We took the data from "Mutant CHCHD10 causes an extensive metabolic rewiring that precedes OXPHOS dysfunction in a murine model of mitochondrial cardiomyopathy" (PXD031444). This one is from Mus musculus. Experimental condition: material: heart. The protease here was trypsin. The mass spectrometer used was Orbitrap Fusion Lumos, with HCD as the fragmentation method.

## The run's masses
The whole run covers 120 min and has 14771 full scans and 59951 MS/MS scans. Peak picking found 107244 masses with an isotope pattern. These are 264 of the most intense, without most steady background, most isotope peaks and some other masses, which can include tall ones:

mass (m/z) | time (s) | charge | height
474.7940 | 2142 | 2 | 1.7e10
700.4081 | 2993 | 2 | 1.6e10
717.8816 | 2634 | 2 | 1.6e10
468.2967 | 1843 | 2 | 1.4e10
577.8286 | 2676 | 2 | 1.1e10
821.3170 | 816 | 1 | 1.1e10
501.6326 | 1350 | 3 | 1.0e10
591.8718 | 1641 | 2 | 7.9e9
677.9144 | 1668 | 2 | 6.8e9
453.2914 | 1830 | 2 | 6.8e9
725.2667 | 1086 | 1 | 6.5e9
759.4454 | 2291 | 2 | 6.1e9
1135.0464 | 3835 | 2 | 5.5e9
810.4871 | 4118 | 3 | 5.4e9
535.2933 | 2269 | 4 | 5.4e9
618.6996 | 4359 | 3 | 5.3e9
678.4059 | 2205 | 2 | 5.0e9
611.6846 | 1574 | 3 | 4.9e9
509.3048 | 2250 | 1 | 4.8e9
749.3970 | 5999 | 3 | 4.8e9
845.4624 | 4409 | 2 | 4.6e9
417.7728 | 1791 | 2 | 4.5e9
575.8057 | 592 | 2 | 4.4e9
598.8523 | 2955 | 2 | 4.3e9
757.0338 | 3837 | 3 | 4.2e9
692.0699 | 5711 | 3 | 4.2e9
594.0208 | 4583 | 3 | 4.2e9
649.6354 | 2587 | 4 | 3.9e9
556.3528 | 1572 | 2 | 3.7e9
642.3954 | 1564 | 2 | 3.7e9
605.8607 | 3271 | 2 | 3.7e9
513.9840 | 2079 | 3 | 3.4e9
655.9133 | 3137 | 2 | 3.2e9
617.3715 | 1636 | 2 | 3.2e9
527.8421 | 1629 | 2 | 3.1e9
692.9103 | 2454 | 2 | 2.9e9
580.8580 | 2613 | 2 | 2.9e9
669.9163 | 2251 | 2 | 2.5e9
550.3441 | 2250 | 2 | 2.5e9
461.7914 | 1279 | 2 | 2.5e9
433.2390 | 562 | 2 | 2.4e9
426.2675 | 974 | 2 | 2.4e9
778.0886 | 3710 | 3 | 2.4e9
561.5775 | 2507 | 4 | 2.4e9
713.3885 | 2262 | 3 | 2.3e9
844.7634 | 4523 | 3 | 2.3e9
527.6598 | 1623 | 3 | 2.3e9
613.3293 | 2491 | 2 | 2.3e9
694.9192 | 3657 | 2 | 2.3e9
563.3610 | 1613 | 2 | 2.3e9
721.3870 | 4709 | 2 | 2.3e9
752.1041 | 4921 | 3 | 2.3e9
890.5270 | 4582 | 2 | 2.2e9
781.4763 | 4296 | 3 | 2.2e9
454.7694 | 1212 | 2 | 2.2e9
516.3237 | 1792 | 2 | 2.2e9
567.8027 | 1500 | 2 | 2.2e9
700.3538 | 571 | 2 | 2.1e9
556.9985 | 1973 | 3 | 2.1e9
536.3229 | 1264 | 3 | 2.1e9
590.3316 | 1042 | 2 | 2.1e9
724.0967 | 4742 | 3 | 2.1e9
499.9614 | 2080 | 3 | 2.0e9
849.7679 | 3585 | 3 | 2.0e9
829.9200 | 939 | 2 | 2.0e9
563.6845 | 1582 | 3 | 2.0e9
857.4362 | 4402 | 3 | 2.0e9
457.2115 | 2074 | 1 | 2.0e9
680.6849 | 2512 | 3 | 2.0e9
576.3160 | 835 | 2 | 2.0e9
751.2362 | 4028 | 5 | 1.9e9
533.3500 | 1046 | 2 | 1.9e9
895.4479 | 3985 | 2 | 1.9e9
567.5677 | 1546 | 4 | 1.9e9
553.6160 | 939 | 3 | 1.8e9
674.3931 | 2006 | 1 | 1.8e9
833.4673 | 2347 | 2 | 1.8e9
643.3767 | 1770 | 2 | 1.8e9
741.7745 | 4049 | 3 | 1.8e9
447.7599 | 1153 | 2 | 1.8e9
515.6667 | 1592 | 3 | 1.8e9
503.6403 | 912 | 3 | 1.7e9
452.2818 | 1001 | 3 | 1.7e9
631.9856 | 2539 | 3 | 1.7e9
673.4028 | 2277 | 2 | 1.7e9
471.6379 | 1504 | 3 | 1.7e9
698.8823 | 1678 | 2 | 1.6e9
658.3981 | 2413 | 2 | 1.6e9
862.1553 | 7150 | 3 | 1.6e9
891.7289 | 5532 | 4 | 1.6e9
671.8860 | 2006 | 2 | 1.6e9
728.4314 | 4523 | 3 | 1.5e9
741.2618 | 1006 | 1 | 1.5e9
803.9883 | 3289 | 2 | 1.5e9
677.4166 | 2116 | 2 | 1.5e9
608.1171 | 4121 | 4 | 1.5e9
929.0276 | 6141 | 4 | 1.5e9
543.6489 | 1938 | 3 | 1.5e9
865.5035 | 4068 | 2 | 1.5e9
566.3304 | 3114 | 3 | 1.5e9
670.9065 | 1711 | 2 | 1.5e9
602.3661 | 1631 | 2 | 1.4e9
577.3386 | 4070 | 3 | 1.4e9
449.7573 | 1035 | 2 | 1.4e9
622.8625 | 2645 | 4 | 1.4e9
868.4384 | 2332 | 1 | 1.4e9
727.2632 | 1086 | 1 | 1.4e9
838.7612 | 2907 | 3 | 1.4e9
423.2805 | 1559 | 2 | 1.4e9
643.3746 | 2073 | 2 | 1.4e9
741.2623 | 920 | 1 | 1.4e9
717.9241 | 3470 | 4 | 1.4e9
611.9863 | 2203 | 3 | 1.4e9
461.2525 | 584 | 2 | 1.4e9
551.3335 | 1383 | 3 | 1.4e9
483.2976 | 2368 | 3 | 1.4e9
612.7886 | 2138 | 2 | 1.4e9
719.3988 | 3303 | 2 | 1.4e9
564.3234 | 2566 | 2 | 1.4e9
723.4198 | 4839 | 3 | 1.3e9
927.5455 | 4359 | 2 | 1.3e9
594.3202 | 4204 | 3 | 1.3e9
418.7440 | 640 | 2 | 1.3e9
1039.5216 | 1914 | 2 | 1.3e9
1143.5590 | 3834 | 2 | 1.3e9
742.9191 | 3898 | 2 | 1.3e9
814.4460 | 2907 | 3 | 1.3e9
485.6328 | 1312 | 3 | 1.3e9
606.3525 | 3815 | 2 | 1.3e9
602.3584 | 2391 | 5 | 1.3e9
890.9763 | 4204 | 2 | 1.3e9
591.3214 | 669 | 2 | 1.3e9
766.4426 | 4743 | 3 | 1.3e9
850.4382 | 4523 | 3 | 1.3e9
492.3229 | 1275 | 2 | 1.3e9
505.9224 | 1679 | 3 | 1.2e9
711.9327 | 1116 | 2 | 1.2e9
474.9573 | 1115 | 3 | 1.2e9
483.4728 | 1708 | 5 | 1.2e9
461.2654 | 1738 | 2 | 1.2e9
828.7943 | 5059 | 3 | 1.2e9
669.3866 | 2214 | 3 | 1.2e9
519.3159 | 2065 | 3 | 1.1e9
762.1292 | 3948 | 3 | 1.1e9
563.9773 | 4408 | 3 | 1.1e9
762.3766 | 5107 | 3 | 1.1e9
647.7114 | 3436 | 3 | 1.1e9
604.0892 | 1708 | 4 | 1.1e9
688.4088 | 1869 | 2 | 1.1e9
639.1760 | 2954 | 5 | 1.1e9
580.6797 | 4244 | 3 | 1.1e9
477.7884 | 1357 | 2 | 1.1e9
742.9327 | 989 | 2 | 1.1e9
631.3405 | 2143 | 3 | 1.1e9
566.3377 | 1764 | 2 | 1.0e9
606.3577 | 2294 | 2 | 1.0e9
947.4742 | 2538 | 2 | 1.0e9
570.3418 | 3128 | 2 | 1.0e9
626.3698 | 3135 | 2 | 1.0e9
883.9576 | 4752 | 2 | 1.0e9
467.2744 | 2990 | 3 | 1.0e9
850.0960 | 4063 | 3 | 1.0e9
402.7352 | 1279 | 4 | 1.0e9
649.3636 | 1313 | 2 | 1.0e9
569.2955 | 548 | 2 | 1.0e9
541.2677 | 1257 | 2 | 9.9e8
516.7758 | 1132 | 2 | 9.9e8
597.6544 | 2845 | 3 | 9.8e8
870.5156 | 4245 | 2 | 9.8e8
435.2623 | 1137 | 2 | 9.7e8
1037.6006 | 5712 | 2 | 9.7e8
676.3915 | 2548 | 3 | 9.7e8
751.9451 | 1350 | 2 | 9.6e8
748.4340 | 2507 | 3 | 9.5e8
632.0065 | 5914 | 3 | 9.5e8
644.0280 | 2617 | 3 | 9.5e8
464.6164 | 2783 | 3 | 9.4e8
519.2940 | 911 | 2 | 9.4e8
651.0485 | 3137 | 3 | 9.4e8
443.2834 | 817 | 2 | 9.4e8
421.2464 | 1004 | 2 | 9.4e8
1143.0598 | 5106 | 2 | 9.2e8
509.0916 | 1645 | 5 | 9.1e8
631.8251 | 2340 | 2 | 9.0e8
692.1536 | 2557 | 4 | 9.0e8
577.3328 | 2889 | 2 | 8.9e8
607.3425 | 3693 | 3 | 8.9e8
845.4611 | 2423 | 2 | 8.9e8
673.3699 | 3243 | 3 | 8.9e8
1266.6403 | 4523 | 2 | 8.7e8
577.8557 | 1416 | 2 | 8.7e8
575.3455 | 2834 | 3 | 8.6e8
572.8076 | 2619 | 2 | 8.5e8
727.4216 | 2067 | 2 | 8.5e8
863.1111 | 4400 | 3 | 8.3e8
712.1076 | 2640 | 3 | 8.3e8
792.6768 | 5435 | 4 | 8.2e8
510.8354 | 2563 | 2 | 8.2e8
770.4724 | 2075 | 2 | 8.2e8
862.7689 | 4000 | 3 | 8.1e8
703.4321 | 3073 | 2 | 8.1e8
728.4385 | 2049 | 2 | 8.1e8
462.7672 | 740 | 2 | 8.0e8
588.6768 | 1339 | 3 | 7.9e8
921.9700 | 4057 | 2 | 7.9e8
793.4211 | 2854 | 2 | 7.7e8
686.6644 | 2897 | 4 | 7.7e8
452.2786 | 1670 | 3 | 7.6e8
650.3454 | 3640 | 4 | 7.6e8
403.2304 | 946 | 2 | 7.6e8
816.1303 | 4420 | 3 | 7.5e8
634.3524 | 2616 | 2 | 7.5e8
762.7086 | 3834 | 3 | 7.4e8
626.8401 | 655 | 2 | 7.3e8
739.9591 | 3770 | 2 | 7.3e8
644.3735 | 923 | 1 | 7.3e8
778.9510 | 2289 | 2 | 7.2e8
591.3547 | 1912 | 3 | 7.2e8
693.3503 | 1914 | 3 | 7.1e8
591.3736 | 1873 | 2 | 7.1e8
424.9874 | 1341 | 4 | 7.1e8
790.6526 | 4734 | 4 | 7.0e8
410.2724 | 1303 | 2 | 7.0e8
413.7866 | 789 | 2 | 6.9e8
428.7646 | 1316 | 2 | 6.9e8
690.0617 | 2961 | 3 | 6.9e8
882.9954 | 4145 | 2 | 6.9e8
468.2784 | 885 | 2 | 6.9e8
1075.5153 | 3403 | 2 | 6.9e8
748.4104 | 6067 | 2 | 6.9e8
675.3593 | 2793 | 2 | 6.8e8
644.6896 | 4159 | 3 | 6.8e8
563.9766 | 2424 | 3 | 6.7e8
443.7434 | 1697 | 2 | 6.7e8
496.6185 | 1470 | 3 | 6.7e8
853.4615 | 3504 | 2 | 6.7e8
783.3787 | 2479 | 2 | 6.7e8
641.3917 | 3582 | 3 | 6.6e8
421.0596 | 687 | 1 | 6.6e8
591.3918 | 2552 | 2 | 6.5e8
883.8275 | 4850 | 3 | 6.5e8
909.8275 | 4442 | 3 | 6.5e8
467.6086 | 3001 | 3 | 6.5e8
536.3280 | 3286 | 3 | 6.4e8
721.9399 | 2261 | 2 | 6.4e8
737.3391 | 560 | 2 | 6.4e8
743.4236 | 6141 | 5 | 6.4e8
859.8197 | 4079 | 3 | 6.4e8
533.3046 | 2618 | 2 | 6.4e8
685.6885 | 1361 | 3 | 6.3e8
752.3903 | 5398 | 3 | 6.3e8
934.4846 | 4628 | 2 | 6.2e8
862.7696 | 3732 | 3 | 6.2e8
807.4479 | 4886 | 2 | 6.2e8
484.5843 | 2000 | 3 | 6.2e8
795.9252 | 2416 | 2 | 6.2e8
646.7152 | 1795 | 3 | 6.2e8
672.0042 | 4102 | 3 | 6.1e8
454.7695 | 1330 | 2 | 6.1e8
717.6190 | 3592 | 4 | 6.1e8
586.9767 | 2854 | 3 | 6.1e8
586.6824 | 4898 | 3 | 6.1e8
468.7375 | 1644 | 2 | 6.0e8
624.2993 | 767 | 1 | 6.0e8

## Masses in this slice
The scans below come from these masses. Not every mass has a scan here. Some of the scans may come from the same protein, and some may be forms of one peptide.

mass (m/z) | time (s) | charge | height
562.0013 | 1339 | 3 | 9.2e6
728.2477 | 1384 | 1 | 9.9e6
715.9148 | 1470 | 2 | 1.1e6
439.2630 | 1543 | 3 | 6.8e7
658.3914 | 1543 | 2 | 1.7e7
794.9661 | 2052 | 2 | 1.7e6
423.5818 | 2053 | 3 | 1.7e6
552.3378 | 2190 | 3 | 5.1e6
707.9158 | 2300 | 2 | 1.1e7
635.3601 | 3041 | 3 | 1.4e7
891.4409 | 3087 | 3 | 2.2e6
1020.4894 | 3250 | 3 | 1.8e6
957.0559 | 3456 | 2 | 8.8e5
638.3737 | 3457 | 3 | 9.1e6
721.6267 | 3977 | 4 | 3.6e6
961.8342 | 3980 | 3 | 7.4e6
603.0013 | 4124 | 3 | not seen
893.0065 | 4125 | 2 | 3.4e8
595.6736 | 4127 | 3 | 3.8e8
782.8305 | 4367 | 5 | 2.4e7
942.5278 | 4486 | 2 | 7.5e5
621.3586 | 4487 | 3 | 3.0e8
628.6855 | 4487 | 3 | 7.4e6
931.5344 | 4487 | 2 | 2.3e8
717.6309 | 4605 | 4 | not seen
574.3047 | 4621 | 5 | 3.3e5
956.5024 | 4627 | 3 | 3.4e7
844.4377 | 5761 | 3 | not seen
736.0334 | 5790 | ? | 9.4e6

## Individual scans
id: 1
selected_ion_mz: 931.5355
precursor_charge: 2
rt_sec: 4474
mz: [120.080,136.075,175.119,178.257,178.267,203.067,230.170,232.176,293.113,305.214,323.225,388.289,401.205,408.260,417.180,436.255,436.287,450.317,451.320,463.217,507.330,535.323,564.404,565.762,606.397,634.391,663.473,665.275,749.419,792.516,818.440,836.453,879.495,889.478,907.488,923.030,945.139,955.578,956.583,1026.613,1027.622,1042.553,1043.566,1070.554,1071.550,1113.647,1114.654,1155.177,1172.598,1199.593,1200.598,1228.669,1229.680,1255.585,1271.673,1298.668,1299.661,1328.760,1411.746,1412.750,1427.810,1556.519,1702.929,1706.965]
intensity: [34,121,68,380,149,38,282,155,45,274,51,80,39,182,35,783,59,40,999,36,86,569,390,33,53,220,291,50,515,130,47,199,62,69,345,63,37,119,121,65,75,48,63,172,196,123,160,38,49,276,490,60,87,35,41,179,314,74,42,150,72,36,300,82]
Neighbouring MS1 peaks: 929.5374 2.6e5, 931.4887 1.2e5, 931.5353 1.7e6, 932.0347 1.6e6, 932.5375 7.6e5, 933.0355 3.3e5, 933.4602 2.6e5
Best hit: [TMTpro]-MVVDSAYEVIK[TMTpro] - confident
Peaks accounted for:
451.320 y1
436.255 b1
535.323 b2
749.419 b4
564.404 y2
907.488 b6
663.473 y3
1199.593 b8
305.214 tag ion
634.391 b3
836.453 b5
1071.550 b7 M+1
408.260 a1
1298.668 b9
1070.554 b7
1114.654 y7 M+1
792.516 y4
1113.647 y7
956.583 y5 M+1
136.075 imm Y
955.578 y5
1229.680 y8 M+1
507.330 a2
1027.622 y6 M+1
889.478 b6-H2O
1026.613 y6
879.495 a6
1228.669 y8
606.397 a3
1042.553 a7
818.440 b5-H2O
293.113 int(YE)
1411.746 b10
401.205 int(VVDS)
203.067 int(DS)
463.217 int(AYEV)

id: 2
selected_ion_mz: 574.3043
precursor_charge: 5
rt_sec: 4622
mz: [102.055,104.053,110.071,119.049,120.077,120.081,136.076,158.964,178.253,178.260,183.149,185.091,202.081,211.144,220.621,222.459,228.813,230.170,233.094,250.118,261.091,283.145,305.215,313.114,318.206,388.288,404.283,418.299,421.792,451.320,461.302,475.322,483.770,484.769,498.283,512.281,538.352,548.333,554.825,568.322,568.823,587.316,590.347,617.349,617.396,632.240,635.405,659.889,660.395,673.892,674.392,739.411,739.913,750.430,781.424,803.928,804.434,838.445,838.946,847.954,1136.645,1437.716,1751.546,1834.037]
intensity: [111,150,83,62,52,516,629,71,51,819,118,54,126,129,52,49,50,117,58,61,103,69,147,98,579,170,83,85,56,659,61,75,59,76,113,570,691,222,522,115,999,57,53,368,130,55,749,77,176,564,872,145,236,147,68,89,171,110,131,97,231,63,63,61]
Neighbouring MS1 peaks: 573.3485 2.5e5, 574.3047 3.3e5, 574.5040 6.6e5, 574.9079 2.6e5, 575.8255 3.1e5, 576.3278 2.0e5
Best hit: [TMTpro]-YREVNGLPIMESNYFDPSK[TMTpro] - confident
Peaks accounted for:
568.823 b7++
674.392 b9++ M+1
635.405 y3
538.352 y2
451.320 y1
136.076 imm Y
318.206 y3++
512.281 b6++
673.892 b9++
120.081 imm F
617.349 b8++
739.913 b10++ M+1
1136.645 b7
804.434 b11++ M+1
104.053 imm M
305.215 tag ion
750.430 y4
739.411 b10++
838.946 b12-H2O++ M+1
617.396 y3-H2O
211.144 int(LP)
202.081 int(SN)
183.149 int(LP-CO)
102.055 imm E
838.445 b12-H2O++
261.091 int(ME)
803.928 b11++
483.770 b5++
233.094 int(ME-CO)
185.091 int(PS)

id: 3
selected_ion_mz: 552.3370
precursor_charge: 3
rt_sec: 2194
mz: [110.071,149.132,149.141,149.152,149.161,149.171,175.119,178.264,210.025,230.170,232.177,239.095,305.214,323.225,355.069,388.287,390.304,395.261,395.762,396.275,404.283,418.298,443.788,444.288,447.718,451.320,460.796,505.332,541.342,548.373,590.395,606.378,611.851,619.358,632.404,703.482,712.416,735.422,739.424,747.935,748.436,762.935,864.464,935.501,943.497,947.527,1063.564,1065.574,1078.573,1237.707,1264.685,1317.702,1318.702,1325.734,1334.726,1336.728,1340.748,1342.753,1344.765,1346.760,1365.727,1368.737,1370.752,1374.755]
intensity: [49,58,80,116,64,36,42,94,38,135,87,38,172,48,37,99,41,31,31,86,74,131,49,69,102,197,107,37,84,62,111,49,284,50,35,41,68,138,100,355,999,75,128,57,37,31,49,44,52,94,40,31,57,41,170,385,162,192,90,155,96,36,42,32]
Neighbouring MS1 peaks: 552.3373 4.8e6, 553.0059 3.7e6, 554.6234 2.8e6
Best hit: [TMTpro]-ISTEEAIRK[TMTpro] - confident
Peaks accounted for:
451.320 y1
305.214 tag ion
735.422 b4
418.298 b1
864.464 b5
590.395 y2-NH3
460.796 y5++
1237.707 y8
396.275 y4++
935.501 b6
619.358 y8++
606.378 b3
703.482 y3-NH3
390.304 a1
505.332 b2

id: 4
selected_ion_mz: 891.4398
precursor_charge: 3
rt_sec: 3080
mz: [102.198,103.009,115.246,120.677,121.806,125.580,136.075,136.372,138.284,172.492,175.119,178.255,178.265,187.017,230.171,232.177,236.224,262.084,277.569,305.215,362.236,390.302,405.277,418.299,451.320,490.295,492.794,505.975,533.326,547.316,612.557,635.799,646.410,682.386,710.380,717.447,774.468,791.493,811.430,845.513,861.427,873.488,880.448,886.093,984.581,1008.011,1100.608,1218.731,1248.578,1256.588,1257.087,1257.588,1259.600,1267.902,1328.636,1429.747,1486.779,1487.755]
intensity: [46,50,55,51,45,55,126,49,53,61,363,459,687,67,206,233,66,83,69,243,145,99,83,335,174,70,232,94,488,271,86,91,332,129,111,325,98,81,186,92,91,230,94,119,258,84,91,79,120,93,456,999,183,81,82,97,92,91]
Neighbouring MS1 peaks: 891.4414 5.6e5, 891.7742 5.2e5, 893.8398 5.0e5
Best hit: [TMTpro]-GAGGYTC[Carbamidomethyl]QSGSGWDEFTK[TMTpro]R - confident
Peaks accounted for:
175.119 y1
547.316 b4
984.581 y5
305.215 tag ion
492.794 y5++
811.430 b6
362.236 b1
682.386 a5
136.075 imm Y
710.380 b5
1429.747 y9
405.277 a2
490.295 b3

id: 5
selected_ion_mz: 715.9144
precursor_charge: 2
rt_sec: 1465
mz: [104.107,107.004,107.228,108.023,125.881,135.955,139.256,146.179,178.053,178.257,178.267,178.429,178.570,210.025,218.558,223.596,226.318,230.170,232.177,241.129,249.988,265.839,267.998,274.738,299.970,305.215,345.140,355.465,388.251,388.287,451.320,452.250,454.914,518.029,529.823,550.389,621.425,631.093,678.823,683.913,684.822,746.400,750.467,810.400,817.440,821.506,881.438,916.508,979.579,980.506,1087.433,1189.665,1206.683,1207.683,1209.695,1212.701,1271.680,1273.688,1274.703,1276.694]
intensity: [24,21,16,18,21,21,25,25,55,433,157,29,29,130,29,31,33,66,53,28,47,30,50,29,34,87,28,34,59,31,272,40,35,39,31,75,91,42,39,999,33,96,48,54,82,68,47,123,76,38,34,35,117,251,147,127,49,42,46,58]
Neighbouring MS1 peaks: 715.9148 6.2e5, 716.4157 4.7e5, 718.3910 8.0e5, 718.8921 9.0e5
Best hit: [TMTpro]-M[Oxidation]SAAEAVK[TMTpro] - confident
Peaks accounted for:
683.913 precursor-CH4SO++
451.320 y1
916.508 b7-CH4SO
746.400 b5-CH4SO
621.425 y3
305.215 tag ion
817.440 b6-CH4SO
979.579 y7
550.389 y2
821.506 y5
810.400 b5
750.467 y4
881.438 b6
452.250 b1
980.506 b7

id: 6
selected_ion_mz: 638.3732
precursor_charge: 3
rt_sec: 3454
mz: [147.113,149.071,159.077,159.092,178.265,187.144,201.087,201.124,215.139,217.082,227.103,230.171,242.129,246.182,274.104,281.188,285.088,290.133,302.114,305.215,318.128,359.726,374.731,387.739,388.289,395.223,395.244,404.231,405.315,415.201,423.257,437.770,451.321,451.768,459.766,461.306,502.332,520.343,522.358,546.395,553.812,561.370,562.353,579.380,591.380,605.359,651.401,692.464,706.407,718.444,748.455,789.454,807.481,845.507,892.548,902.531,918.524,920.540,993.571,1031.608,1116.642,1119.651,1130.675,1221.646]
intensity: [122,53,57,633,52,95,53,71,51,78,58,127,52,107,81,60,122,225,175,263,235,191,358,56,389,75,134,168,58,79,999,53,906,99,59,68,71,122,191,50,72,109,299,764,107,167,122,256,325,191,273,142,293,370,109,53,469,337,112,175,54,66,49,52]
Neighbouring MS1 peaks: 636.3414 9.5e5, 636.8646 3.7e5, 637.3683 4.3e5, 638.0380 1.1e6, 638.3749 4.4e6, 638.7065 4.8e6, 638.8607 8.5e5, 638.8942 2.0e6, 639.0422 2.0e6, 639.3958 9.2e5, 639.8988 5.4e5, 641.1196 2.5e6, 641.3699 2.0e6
Best hit: K[TMTpro]SADTLWDIQK[TMTpro] - fairly confident / [TMTpro]-KSADTLWDIQK[TMTpro] - doubtful
Peaks accounted for under the best match:
451.321 y1
579.380 y2
159.092 imm W
920.540 b6
706.407 b4
562.353 y2-NH3
305.215 tag ion
692.464 y3
302.114 int(WD)
404.231 b5++
395.244 y4-H2O++
520.343 b2
993.571 y5
892.548 a6
561.370 y2-H2O
591.380 b3
451.768 b6-H2O++
187.144 int(TL-CO)
274.104 int(SAD)
415.201 int(LWD)
217.082 int(DT)
395.223 b5-H2O++
553.812 b7++
502.332 b2-H2O
405.315 a1
159.077 int(SA)
902.531 b6-H2O
1221.646 b8
215.139 int(TL)

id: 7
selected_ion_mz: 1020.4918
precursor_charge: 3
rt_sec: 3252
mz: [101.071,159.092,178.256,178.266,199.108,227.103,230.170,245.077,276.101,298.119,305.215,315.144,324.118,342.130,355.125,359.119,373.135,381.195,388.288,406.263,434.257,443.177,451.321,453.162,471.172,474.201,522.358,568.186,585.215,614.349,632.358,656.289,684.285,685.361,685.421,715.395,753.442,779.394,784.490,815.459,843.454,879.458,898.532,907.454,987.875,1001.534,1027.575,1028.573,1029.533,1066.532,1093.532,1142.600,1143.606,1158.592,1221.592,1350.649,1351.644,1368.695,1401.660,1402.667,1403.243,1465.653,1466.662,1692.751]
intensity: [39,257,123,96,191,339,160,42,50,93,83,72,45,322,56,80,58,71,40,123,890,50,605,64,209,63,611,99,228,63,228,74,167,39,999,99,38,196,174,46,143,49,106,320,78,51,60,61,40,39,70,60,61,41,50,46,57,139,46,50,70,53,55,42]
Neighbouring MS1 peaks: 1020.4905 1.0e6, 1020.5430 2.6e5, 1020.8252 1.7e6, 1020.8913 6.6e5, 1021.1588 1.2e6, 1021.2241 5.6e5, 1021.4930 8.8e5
Best hit: [TMTpro]-EPTM[Oxidation]QWQEDPEPEDENVYAK[TMTpro] - confident
Peaks accounted for:
685.421 y3
434.257 b1
522.358 y2
451.321 y1
227.103 int(PE)
342.130 int(EDP)
907.454 b5
159.092 imm W
585.215 int(PEDEN)
632.358 b3
471.172 int(EDPE)
779.394 b4
199.108 int(PT)
784.490 y4
684.285 int(PEDENV)
843.454 b5-CH4SO
1368.695 y9
406.263 a1
898.532 y5
715.395 b4-CH4SO
305.215 tag ion
359.119 int(DEN)
315.144 int(QW)
1093.532 b6
614.349 b3-H2O
474.201 int(PTM[Oxidation]Q)
1143.606 y7 M+1
1028.573 y6 M+1
1142.600 y7
1027.575 y6
373.135 int(QED)
355.125 int(QED-H2O)
1466.662 b9 M+1
1465.653 b9
1221.592 b7
1402.667 b9-CH4SO M+1
276.101 int(M[Oxidation]Q)
879.458 a5
1401.660 b9-CH4SO
324.118 int(EDP-H2O)
245.077 int(ED)
1029.533 b6-CH4SO
101.071 imm Q

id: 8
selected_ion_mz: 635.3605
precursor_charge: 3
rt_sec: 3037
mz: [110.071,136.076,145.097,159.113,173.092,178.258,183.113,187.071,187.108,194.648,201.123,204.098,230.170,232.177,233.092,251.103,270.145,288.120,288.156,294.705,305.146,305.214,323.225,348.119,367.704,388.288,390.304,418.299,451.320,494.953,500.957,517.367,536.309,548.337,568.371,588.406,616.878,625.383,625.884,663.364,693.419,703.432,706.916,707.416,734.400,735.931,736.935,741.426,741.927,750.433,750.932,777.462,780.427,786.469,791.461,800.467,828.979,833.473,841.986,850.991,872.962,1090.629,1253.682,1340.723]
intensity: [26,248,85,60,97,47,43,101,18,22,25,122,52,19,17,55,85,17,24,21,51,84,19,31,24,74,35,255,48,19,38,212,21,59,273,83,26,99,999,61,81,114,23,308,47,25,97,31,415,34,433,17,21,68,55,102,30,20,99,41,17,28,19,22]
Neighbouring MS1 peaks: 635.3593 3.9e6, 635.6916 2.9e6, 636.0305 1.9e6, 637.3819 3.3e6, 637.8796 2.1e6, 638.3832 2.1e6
Best hit: [TMTpro]-IVADK[TMTpro]DYSVTAN - confident
Peaks accounted for:
625.884 b6++
750.932 b8++
741.927 b8-H2O++
707.416 b7++
568.371 b5++
418.299 b1
136.076 imm Y
517.367 b2
204.098 y2
703.432 b4
800.467 b9++
187.071 y2-NH3
841.986 b10-H2O++
173.092 int(TA)
270.145 int(SVT-H2O)
145.097 int(TA-CO)
305.214 tag ion
588.406 b3
663.364 int(DK[TMTpro]D)
159.113 int(SV-CO)
548.337 int(DK[TMTpro])
791.461 b9-H2O++
251.103 int(YS)
305.146 y3
734.400 int(ADK[TMTpro]D)
183.113 int(VT-H2O)
850.991 b10++
390.304 a1
616.878 b6-H2O++
201.123 int(VT)
288.156 int(SVT)
187.108 int(SV)
288.120 y3-NH3
233.092 int(YS-H2O)

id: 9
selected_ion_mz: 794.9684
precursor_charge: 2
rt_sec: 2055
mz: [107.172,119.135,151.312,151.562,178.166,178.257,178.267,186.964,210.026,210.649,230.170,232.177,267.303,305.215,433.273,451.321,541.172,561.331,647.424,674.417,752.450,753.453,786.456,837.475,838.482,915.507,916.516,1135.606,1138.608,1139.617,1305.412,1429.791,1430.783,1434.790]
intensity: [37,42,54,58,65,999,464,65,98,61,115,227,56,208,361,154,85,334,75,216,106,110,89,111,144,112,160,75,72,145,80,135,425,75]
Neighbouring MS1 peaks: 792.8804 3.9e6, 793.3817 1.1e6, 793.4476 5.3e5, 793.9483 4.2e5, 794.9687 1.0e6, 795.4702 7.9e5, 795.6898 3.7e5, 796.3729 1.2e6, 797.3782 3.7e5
Best hit: [TMTpro]-QQIYTAEK[TMTpro] - confident
Peaks accounted for:
433.273 b1
561.331 b2
674.417 b3
305.215 tag ion
451.321 y1
1139.617 y7-NH3
915.507 y5
837.475 b4
752.450 y4
786.456 precursor-NH3++
1138.608 b7

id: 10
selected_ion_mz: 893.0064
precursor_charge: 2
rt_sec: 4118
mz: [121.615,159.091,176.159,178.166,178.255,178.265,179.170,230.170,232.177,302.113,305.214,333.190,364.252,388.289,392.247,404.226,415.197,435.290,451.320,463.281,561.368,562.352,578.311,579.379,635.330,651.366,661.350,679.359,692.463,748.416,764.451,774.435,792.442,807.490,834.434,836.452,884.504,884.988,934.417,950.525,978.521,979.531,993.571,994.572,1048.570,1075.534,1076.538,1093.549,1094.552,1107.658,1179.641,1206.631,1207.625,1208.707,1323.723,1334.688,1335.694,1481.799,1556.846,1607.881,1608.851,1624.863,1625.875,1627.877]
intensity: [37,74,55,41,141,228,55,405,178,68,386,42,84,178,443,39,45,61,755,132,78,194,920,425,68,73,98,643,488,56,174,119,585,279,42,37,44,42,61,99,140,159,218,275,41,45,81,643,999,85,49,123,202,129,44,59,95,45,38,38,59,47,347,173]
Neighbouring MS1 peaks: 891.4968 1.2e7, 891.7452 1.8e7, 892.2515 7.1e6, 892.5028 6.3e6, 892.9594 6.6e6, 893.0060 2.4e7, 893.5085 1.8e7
Against scan 6, the neutral mass is about 128.10 Da lighter. Recurring here: that scan's y1, y2, y3 and y5. Moved by the same mass: scan 6's b2 to 392.247 (b1 here), b3 to 463.281 (b2 here), b4 to 578.311 (b3 here), b6 to 792.442 (b5 here), b8 to 1093.549 (b7 here).
Best hit: [TMTpro]-SADTLWDIQK[TMTpro] - confident
Peaks accounted for:
578.311 b3
451.320 y1
679.359 b4
1093.549 b7
792.442 b5
692.463 y3
392.247 b1
579.379 y2
305.214 tag ion
807.490 y4
993.571 y5
562.352 y2-NH3
764.451 a5
979.531 b6 M+1
978.521 b6
463.281 b2
1206.631 b8
774.435 b5-H2O
950.525 a6
661.350 b4-H2O
1335.694 b9 M+1
364.252 a1
561.368 y2-H2O
159.091 imm W
651.366 a4
302.113 int(WD)
435.290 a2
1334.688 b9
1075.534 b7-H2O
415.197 int(LWD)

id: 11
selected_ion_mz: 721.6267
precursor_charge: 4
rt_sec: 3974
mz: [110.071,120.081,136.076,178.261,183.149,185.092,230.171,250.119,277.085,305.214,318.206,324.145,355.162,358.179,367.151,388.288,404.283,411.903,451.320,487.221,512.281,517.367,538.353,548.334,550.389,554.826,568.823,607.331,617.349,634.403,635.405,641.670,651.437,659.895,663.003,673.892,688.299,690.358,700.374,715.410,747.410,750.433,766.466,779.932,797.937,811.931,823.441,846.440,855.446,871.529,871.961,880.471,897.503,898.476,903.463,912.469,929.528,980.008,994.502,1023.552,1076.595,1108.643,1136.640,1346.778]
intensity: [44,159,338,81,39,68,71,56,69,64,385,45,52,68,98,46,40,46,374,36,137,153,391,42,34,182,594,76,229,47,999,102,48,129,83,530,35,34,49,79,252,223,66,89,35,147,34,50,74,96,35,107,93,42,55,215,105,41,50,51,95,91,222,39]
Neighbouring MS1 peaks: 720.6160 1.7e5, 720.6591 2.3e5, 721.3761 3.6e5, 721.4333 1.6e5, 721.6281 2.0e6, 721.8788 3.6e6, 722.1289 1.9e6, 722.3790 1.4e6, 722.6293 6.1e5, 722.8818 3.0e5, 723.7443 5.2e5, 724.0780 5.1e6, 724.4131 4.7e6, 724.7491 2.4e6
Relative to scan 2, this peptide measures about 15.99 Da heavier. The peaks in common include that scan's b7++, b8++, b9++, y1, y2, y3, y3++ and y4. Shifted by that mass, divided by the ion's charge: scan 2's b10++ to 747.410, b11++ to 811.931.
Best hit: [TMTpro]-YREVNGLPIM[Oxidation]ESNYFDPSK[TMTpro] - confident
Peaks accounted for:
635.405 y3
568.823 b7++
673.892 b9++
538.353 y2
318.206 y3++
451.320 y1
136.076 imm Y
747.410 b10++
617.349 b8++
750.433 y4
1136.640 b7
912.469 b13++
120.081 imm F
811.931 b11++
512.281 b6++
880.471 y5-NH3
897.503 y5
1108.643 a7
855.446 b12++
277.085 int(M[Oxidation]E)
358.179 int(PIM[Oxidation])
185.092 int(PS)
305.214 tag ion
903.463 b13-H2O++
1023.552 b6
846.440 b12-H2O++
1346.778 b9
487.221 int(PIM[Oxidation]E)
688.299 int(PIM[Oxidation]ESN)

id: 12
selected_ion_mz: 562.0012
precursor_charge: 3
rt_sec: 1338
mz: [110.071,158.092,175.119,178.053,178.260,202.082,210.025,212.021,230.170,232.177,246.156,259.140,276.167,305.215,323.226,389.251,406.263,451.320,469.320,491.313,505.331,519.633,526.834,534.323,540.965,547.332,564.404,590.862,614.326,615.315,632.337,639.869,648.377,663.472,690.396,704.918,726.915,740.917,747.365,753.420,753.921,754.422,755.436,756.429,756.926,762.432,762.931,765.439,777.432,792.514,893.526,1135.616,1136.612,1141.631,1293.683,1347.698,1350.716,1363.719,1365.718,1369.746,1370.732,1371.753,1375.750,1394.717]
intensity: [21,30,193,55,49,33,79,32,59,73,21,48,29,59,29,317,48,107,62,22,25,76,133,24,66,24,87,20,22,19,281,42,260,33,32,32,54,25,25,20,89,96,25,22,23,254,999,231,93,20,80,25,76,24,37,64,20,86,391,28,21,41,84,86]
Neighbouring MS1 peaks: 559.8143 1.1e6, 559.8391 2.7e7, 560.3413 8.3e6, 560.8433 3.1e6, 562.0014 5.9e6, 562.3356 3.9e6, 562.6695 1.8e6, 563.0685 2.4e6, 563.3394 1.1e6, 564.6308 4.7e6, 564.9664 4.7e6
Best hit: [TMTpro]-TVK[TMTpro]DQDITR - confident
Peaks accounted for:
389.251 y3
632.337 y5
648.377 b6++
175.119 y1
526.834 b4++
469.320 b3++
305.215 tag ion
259.140 y2-NH3
406.263 b1
639.869 y8++
704.918 b7++
158.092 y1-NH3
276.167 y2
505.331 b2
755.436 b8++
747.365 y6
614.326 y5-H2O
590.862 b5++
615.315 y5-NH3

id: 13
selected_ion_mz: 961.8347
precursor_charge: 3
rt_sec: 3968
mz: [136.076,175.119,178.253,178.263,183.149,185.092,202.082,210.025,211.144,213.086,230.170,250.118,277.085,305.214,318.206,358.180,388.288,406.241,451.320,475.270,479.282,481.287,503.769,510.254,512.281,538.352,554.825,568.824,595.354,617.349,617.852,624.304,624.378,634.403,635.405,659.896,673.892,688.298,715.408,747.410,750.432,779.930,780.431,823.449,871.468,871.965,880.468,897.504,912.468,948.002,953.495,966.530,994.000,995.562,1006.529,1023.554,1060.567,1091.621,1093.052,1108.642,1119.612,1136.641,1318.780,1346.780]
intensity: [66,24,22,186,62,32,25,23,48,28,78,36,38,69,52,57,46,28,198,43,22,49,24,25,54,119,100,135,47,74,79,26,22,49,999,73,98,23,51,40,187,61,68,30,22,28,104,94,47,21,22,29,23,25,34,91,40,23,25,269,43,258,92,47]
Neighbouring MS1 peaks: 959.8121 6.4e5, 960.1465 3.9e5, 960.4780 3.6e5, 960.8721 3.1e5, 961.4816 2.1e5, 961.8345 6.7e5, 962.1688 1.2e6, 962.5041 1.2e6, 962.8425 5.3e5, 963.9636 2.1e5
The same neutral mass as scan 11, at another charge and at about the same time. Shared peaks include that scan's b10++, b13++, y1, y2, y3, y3++, y4 and y5.
Best hit: [TMTpro]-YREVNGLPIM[Oxidation]ESNYFDPSK[TMTpro] - confident
Peaks accounted for:
635.405 y3
1108.642 a7
1136.641 b7
451.320 y1
750.432 y4
568.824 b7++
538.352 y2
880.468 y5-NH3
673.892 b9++
897.504 y5
1318.780 a9
1023.554 b6
617.852 b8++ M+1
617.349 b8++
305.214 tag ion
136.076 imm Y
183.149 int(LP-CO)
358.180 int(PIM[Oxidation])
512.281 b6++
318.206 y3++
211.144 int(LP)
912.468 b13++
1346.780 b9
1119.612 b7-NH3
1060.567 y6
747.410 b10++
277.085 int(M[Oxidation]E)
1006.529 b6-NH3
185.092 int(PS)
966.530 b5
213.086 int(DP)
995.562 a6
202.082 int(SN)
503.769 b6-NH3++
688.298 int(PIM[Oxidation]ESN)
994.000 b14++
624.378 b2

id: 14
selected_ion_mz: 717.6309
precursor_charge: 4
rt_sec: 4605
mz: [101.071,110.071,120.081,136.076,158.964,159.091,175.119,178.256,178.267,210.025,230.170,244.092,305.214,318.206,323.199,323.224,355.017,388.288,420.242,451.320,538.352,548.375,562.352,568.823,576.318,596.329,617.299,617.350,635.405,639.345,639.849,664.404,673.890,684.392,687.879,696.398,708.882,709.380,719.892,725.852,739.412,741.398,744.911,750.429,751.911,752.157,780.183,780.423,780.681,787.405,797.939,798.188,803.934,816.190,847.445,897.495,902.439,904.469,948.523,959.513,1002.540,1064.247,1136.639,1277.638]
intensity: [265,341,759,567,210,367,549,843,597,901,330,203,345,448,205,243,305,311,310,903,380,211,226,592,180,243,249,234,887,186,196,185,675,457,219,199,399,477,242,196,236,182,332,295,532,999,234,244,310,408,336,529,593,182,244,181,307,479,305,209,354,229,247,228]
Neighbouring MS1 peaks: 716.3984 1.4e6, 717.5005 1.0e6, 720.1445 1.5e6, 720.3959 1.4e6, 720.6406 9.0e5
The same neutral mass as scan 2, in a different charge state and at about the same time. The peaks in common include that scan's b9++, b10++, b11++, y1, y2, y3, y3++ and y4.
Best hit: [TMTpro]-YREVNGLPIMESNYFDPSK[TMTpro] - confident
Peaks accounted for:
451.320 y1
635.405 y3
120.081 imm F
673.890 b9++
803.934 b11++
568.823 b7++
136.076 imm Y
904.469 b13++
318.206 y3++
538.352 y2
305.214 tag ion
948.523 b5-H2O
750.429 y4
1136.639 b7
847.445 b12++
739.412 b10++
617.350 b8++
897.495 y5

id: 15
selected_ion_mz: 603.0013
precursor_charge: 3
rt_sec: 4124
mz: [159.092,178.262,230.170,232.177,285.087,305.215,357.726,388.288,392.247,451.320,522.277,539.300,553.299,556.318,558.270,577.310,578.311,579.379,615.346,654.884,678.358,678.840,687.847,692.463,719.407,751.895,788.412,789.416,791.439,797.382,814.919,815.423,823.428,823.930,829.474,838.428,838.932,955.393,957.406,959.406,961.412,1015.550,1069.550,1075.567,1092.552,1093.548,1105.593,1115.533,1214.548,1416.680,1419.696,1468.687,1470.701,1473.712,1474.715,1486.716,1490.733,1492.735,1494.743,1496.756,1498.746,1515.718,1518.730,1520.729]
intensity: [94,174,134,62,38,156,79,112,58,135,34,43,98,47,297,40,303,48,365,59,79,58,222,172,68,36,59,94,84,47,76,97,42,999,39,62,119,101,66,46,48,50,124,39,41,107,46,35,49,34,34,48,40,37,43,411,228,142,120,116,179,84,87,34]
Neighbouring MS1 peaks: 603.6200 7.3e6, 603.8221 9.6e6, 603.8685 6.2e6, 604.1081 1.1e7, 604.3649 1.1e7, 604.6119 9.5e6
Compared with scan 10, this peptide measures about 21.98 Da heavier. Shared peaks include that scan's b1, b3, y1, y2 and y3. Shifted by that mass: that scan's b7 to 1115.533, y4 to 829.474, y5 to 1015.550.
Best hit: [TMTpro]-SADTLWDIQK[TMTpro] with a sodium ion in place of a proton (+21.982 Da) (unlocalised) - fairly confident
Peaks accounted for:
615.346 y7++
578.311 b3
692.463 y3
305.215 tag ion
451.320 y1
159.092 imm W
392.247 b1
1015.550 y5
579.379 y2
829.474 y4
1115.533 b7

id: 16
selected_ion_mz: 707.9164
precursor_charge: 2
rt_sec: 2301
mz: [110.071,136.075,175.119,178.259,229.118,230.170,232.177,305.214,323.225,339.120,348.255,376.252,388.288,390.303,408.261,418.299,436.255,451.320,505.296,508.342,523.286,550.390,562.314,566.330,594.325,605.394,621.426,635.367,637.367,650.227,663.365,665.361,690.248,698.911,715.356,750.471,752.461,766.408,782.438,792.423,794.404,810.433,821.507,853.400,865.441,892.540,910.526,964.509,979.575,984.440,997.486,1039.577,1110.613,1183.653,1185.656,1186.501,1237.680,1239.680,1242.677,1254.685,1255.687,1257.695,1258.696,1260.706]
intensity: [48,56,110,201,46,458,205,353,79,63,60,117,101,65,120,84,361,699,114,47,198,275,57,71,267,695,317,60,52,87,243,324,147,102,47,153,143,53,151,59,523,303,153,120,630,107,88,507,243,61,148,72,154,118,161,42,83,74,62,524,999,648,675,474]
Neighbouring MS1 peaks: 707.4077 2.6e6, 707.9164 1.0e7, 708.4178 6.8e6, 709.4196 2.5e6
Compared with scan 5, this peptide measures about 16.00 Da lighter. The peaks in common include scan 5's y1, y2, y3, y4, y5 and y7. Moved by the same mass: scan 5's b1 to 436.255, b5 to 794.404, b6 to 865.441, b7 to 964.509.
Best hit: [TMTpro]-MSAAEAVK[TMTpro] - confident
Peaks accounted for:
451.320 y1
865.441 b6
794.404 b5
964.509 b7
436.255 b1
305.214 tag ion
665.361 b4
621.426 y3
550.390 y2
594.325 b3
979.575 y7
523.286 b2
821.507 y5
750.471 y4
408.261 a1
892.540 y6
698.911 precursor-H2O++
566.330 a3
766.408 a5
637.367 a4

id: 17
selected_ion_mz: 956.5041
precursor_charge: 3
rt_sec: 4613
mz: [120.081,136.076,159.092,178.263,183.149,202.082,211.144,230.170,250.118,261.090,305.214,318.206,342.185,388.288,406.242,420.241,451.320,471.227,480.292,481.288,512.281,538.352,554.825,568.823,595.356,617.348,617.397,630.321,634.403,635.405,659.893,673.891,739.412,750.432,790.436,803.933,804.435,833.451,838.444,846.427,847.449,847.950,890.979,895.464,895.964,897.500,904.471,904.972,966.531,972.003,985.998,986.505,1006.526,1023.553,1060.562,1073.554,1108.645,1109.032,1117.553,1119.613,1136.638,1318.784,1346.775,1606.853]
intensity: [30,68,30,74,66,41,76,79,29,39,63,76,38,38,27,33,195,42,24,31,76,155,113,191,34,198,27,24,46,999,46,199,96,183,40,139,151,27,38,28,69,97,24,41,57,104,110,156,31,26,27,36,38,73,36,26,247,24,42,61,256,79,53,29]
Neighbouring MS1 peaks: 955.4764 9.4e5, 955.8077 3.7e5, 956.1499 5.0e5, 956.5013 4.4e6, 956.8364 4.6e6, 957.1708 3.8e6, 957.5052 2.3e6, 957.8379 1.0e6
The same neutral mass as scan 14, in a different charge state and at about the same time. The peaks in common include scan 14's b12++, b13++, y1, y2, y3, y3++, y4 and y5.
Best hit: [TMTpro]-YREVNGLPIMESNYFDPSK[TMTpro] - confident
Peaks accounted for:
635.405 y3
1136.638 b7
1108.645 a7
673.891 b9++
617.348 b8++
451.320 y1
568.823 b7++
750.432 y4
904.972 b13++ M+1
538.352 y2
804.435 b11++ M+1
803.933 b11++
904.471 b13++
897.500 y5
847.950 b12++ M+1
739.412 b10++
1318.784 a9
512.281 b6++
211.144 int(LP)
318.206 y3++
1023.553 b6
847.449 b12++
136.076 imm Y
183.149 int(LP-CO)
305.214 tag ion
1119.613 b7-NH3
895.964 b13-NH3++
1346.775 b9
471.227 int(PIME)
895.464 b13-H2O++
202.082 int(SN)
261.090 int(ME)
1006.526 b6-NH3
838.444 b12-H2O++
342.185 int(PIM)
986.505 b14++ M+1
1060.562 y6
966.531 b5
120.081 imm F
1606.853 b11
617.397 y3-H2O
985.998 b14++

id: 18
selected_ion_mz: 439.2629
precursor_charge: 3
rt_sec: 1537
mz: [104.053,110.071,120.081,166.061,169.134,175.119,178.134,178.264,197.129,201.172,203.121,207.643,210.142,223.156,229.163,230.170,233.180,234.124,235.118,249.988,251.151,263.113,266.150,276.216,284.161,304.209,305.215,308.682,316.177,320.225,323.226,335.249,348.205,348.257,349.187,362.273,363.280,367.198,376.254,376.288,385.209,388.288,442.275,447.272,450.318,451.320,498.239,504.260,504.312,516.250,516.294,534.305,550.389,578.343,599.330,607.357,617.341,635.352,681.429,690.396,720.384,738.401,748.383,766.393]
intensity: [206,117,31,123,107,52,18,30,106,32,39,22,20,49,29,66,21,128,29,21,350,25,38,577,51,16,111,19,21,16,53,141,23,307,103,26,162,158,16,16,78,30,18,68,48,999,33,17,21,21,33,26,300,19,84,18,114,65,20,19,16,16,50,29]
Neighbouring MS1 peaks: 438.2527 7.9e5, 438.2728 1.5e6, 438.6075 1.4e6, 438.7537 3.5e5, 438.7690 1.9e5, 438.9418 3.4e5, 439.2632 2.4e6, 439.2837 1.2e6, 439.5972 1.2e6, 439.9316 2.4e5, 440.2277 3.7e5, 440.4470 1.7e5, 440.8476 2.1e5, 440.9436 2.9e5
Best hit: IHPVSTMVK[TMTpro] - confident
Peaks accounted for:
451.320 y1
251.151 b2
550.389 y2
104.053 imm M
110.071 imm H
617.341 b6-H2O
305.215 tag ion
169.134 int(PV-CO)
197.129 int(PV)
385.209 int(PVST)
447.272 b4
635.352 b6
284.161 int(PVS)
748.383 b7-H2O
223.156 a2
266.150 int(PVS-H2O)
516.294 b5-H2O
766.393 b7
235.118 int(HP)
534.305 b5
348.205 b3
516.250 int(PVSTM)
681.429 y3
607.357 a6
738.401 a7

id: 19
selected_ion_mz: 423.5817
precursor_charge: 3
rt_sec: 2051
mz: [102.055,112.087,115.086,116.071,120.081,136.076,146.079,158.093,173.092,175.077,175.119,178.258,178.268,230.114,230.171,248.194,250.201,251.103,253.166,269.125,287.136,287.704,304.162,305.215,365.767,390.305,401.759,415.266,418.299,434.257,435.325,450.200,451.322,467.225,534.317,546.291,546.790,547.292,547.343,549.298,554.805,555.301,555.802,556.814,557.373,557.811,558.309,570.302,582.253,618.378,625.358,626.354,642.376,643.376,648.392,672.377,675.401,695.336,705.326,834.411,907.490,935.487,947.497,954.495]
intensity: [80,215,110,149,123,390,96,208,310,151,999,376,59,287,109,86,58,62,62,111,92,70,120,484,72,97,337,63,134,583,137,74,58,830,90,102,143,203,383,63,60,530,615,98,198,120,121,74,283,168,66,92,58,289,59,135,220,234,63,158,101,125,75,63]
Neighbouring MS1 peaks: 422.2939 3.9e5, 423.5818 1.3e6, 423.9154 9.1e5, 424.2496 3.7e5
Best hit: [TMTpro]-LRIDYER - confident
Peaks accounted for:
175.119 y1
467.225 y3
305.215 tag ion
136.076 imm Y
401.759 b4++
582.253 y4
695.336 y5
112.087 imm R-NH3
158.093 y1-NH3
557.373 b2-NH3
834.411 y6-NH3
418.299 b1
304.162 y2
390.305 a1
287.136 y2-NH3
102.055 imm E
450.200 y3-NH3
287.704 b2++

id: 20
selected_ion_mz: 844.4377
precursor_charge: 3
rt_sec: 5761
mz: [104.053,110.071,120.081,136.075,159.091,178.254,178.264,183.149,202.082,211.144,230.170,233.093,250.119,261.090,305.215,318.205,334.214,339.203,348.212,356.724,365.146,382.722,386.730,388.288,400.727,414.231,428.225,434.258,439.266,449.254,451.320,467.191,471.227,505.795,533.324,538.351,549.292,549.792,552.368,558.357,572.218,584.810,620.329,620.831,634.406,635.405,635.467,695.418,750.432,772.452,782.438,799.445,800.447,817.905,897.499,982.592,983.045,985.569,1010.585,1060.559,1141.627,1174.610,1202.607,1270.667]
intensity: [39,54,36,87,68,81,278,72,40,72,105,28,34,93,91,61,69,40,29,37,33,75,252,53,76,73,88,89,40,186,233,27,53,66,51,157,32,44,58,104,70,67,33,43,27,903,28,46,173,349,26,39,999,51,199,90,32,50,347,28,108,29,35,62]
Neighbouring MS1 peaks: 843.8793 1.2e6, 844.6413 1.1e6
Compared with scan 2, this peptide measures about 336.19 Da lighter. Recurring here: scan 2's y1, y2, y3, y3++ and y4. Moved by the same mass: that scan's b7 to 800.447 (b5 here).
Best hit: [TMTpro]-EVN[Ammonia-loss]GLPIMESNYFDPSK[TMTpro] - leaning
Peaks accounted for:
800.447 b5
635.405 y3
772.452 a5
1010.585 b7
451.320 y1
897.499 b6
449.254 y5++
750.432 y4
538.351 y2
1141.627 b8
261.090 int(ME)
305.215 tag ion
982.592 a7
434.258 b1
136.075 imm Y
183.149 int(LP-CO)
211.144 int(LP)
1270.667 b9
318.205 y3++
471.227 int(PIME)
817.905 y11++
533.324 b2
202.082 int(SN)
104.053 imm M
120.081 imm F
365.146 int(SNY)
1174.610 y7
233.093 int(ME-CO)
1060.559 y6
782.438 b5-H2O

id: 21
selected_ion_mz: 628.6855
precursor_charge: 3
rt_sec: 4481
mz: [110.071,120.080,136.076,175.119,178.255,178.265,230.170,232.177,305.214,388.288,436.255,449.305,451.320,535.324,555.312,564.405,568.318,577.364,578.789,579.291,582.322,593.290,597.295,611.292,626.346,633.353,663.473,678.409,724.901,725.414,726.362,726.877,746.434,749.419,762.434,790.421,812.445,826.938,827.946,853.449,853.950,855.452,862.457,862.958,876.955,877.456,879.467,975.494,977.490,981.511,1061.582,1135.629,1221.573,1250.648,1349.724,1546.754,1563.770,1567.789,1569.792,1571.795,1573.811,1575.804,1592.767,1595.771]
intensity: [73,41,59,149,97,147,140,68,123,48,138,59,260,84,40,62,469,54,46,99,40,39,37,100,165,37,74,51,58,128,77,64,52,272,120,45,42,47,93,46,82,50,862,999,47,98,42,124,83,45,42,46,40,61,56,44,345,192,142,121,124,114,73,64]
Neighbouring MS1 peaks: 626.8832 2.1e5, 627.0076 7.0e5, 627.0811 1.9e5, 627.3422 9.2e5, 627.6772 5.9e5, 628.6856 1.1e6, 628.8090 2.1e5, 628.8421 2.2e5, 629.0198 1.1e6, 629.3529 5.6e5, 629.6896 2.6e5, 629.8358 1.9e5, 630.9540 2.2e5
Relative to scan 1, the neutral mass is about 21.98 Da heavier. Shared peaks include that scan's b1, b2, b4, y1, y2 and y3. Moved by the same mass: that scan's b8 to 1221.573, y7 to 1135.629, y8 to 1250.648.
Best hit: [TMTpro]-MVVDSAYEVIK[TMTpro], carrying a sodium ion in place of a proton (+21.982 Da) at an undetermined site - fairly confident
Peaks accounted for:
568.318 y7++
749.419 b4
451.320 y1
436.255 b1
305.214 tag ion
535.324 b2
663.473 y3
564.405 y2
1250.648 y8
136.076 imm Y
724.901 y10++
1349.724 y9
1135.629 y7
1221.573 b8

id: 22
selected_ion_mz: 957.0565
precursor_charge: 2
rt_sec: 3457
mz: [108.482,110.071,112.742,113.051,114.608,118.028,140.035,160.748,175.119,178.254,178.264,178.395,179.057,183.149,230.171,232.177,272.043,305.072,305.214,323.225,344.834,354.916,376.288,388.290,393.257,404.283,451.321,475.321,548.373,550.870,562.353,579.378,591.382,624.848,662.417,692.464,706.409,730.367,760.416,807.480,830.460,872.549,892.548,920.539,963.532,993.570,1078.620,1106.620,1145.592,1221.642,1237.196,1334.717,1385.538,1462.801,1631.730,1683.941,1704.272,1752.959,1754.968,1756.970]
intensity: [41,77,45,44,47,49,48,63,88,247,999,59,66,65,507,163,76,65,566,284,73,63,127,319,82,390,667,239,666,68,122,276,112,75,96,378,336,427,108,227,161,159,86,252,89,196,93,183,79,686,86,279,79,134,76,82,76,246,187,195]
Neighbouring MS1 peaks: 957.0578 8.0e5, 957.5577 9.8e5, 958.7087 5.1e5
Same neutral mass as scan 6, at another charge and at about the same time. Recurring here: that scan's b3, b4, b6, b8, y1, y2, y3 and y5.
Best hit: K[TMTpro]SADTLWDIQK[TMTpro] - fairly confident / [TMTpro]-KSADTLWDIQK[TMTpro] - doubtful
Peaks accounted for under the best match:
1221.642 b8
451.321 y1
305.214 tag ion
692.464 y3
706.409 b4
1334.717 b9
579.378 y2
920.539 b6
807.480 y4
993.570 y5
1106.620 b7
1462.801 b10
562.353 y2-NH3
591.382 b3
1078.620 a7
892.548 a6

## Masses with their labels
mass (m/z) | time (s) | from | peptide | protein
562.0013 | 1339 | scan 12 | [TMTpro]-TVK[TMTpro]DQDITR | Dsp
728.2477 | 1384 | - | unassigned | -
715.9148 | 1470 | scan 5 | [TMTpro]-M[Oxidation]SAAEAVK[TMTpro] | Dsp
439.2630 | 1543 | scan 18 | IHPVSTMVK[TMTpro] | Ldhb
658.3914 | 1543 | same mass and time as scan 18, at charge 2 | IHPVSTMVK[TMTpro] | Ldhb
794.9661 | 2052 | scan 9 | [TMTpro]-QQIYTAEK[TMTpro] | Dsp
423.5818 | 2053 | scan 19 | [TMTpro]-LRIDYER | Dsp
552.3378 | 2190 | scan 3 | [TMTpro]-ISTEEAIRK[TMTpro] | Dsp
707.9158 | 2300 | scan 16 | [TMTpro]-MSAAEAVK[TMTpro] | Dsp
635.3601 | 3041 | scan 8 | [TMTpro]-IVADK[TMTpro]DYSVTAN | Ldhb
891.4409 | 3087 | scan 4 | [TMTpro]-GAGGYTC[Carbamidomethyl]QSGSGWDEFTK[TMTpro]R | Dsp
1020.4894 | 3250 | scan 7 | [TMTpro]-EPTM[Oxidation]QWQEDPEPEDENVYAK[TMTpro] | Ndufb11
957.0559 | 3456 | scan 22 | K[TMTpro]SADTLWDIQK[TMTpro] (site uncertain) | Ldhb
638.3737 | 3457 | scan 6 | K[TMTpro]SADTLWDIQK[TMTpro] (site uncertain) | Ldhb
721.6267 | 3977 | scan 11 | [TMTpro]-YREVNGLPIM[Oxidation]ESNYFDPSK[TMTpro] | Ndufb11
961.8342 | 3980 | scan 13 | [TMTpro]-YREVNGLPIM[Oxidation]ESNYFDPSK[TMTpro] | Ndufb11
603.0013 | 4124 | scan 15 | [TMTpro]-SADTLWDIQK[TMTpro], carrying a sodium ion in place of a proton (+21.982 Da) at an undetermined site | Ldhb
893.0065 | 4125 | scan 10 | [TMTpro]-SADTLWDIQK[TMTpro] | Ldhb
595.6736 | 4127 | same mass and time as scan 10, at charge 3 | [TMTpro]-SADTLWDIQK[TMTpro] | Ldhb
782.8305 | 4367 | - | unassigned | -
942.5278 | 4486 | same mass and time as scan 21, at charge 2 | [TMTpro]-MVVDSAYEVIK[TMTpro] + a sodium ion in place of a proton (+21.982 Da) (site open) | Ldhb
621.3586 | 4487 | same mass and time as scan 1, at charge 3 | [TMTpro]-MVVDSAYEVIK[TMTpro] | Ldhb
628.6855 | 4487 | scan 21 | [TMTpro]-MVVDSAYEVIK[TMTpro] with a sodium ion in place of a proton (+21.982 Da) (unlocalised) | Ldhb
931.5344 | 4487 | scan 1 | [TMTpro]-MVVDSAYEVIK[TMTpro] | Ldhb
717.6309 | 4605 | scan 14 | [TMTpro]-YREVNGLPIMESNYFDPSK[TMTpro] | Ndufb11
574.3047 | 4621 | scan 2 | [TMTpro]-YREVNGLPIMESNYFDPSK[TMTpro] | Ndufb11
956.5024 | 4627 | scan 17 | [TMTpro]-YREVNGLPIMESNYFDPSK[TMTpro] | Ndufb11
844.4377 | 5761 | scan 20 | [TMTpro]-EVN[Ammonia-loss]GLPIMESNYFDPSK[TMTpro] (uncertain) | Ndufb11, if the peptide is right
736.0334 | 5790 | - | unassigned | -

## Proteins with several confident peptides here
- Scans 1, 6, 8, 10, 15, 18, 21 and 22: 5 peptides of L-lactate dehydrogenase B chain (Ldhb, P16125). These scans cover residues 78-89, 234-244, 271-279 and 319-329 of its 334 residues.
- Scans 2, 7, 11, 13, 14 and 17: 2 peptides of NADH dehydrogenase [ubiquinone] 1 beta subcomplex subunit 11, mitochondrial (Ndufb11, O09111). These scans cover residues 48-67 and 126-144 of its 151 residues. Scan 20 may belong here too.
- Scans 3, 4, 5, 9, 12, 16 and 19: 6 peptides of Desmoplakin (Dsp, E9Q557). These scans cover residues 180-198, 1550-1556, 1562-1570, 2096-2103, 2719-2726 and 2757-2765 of its 2883 residues.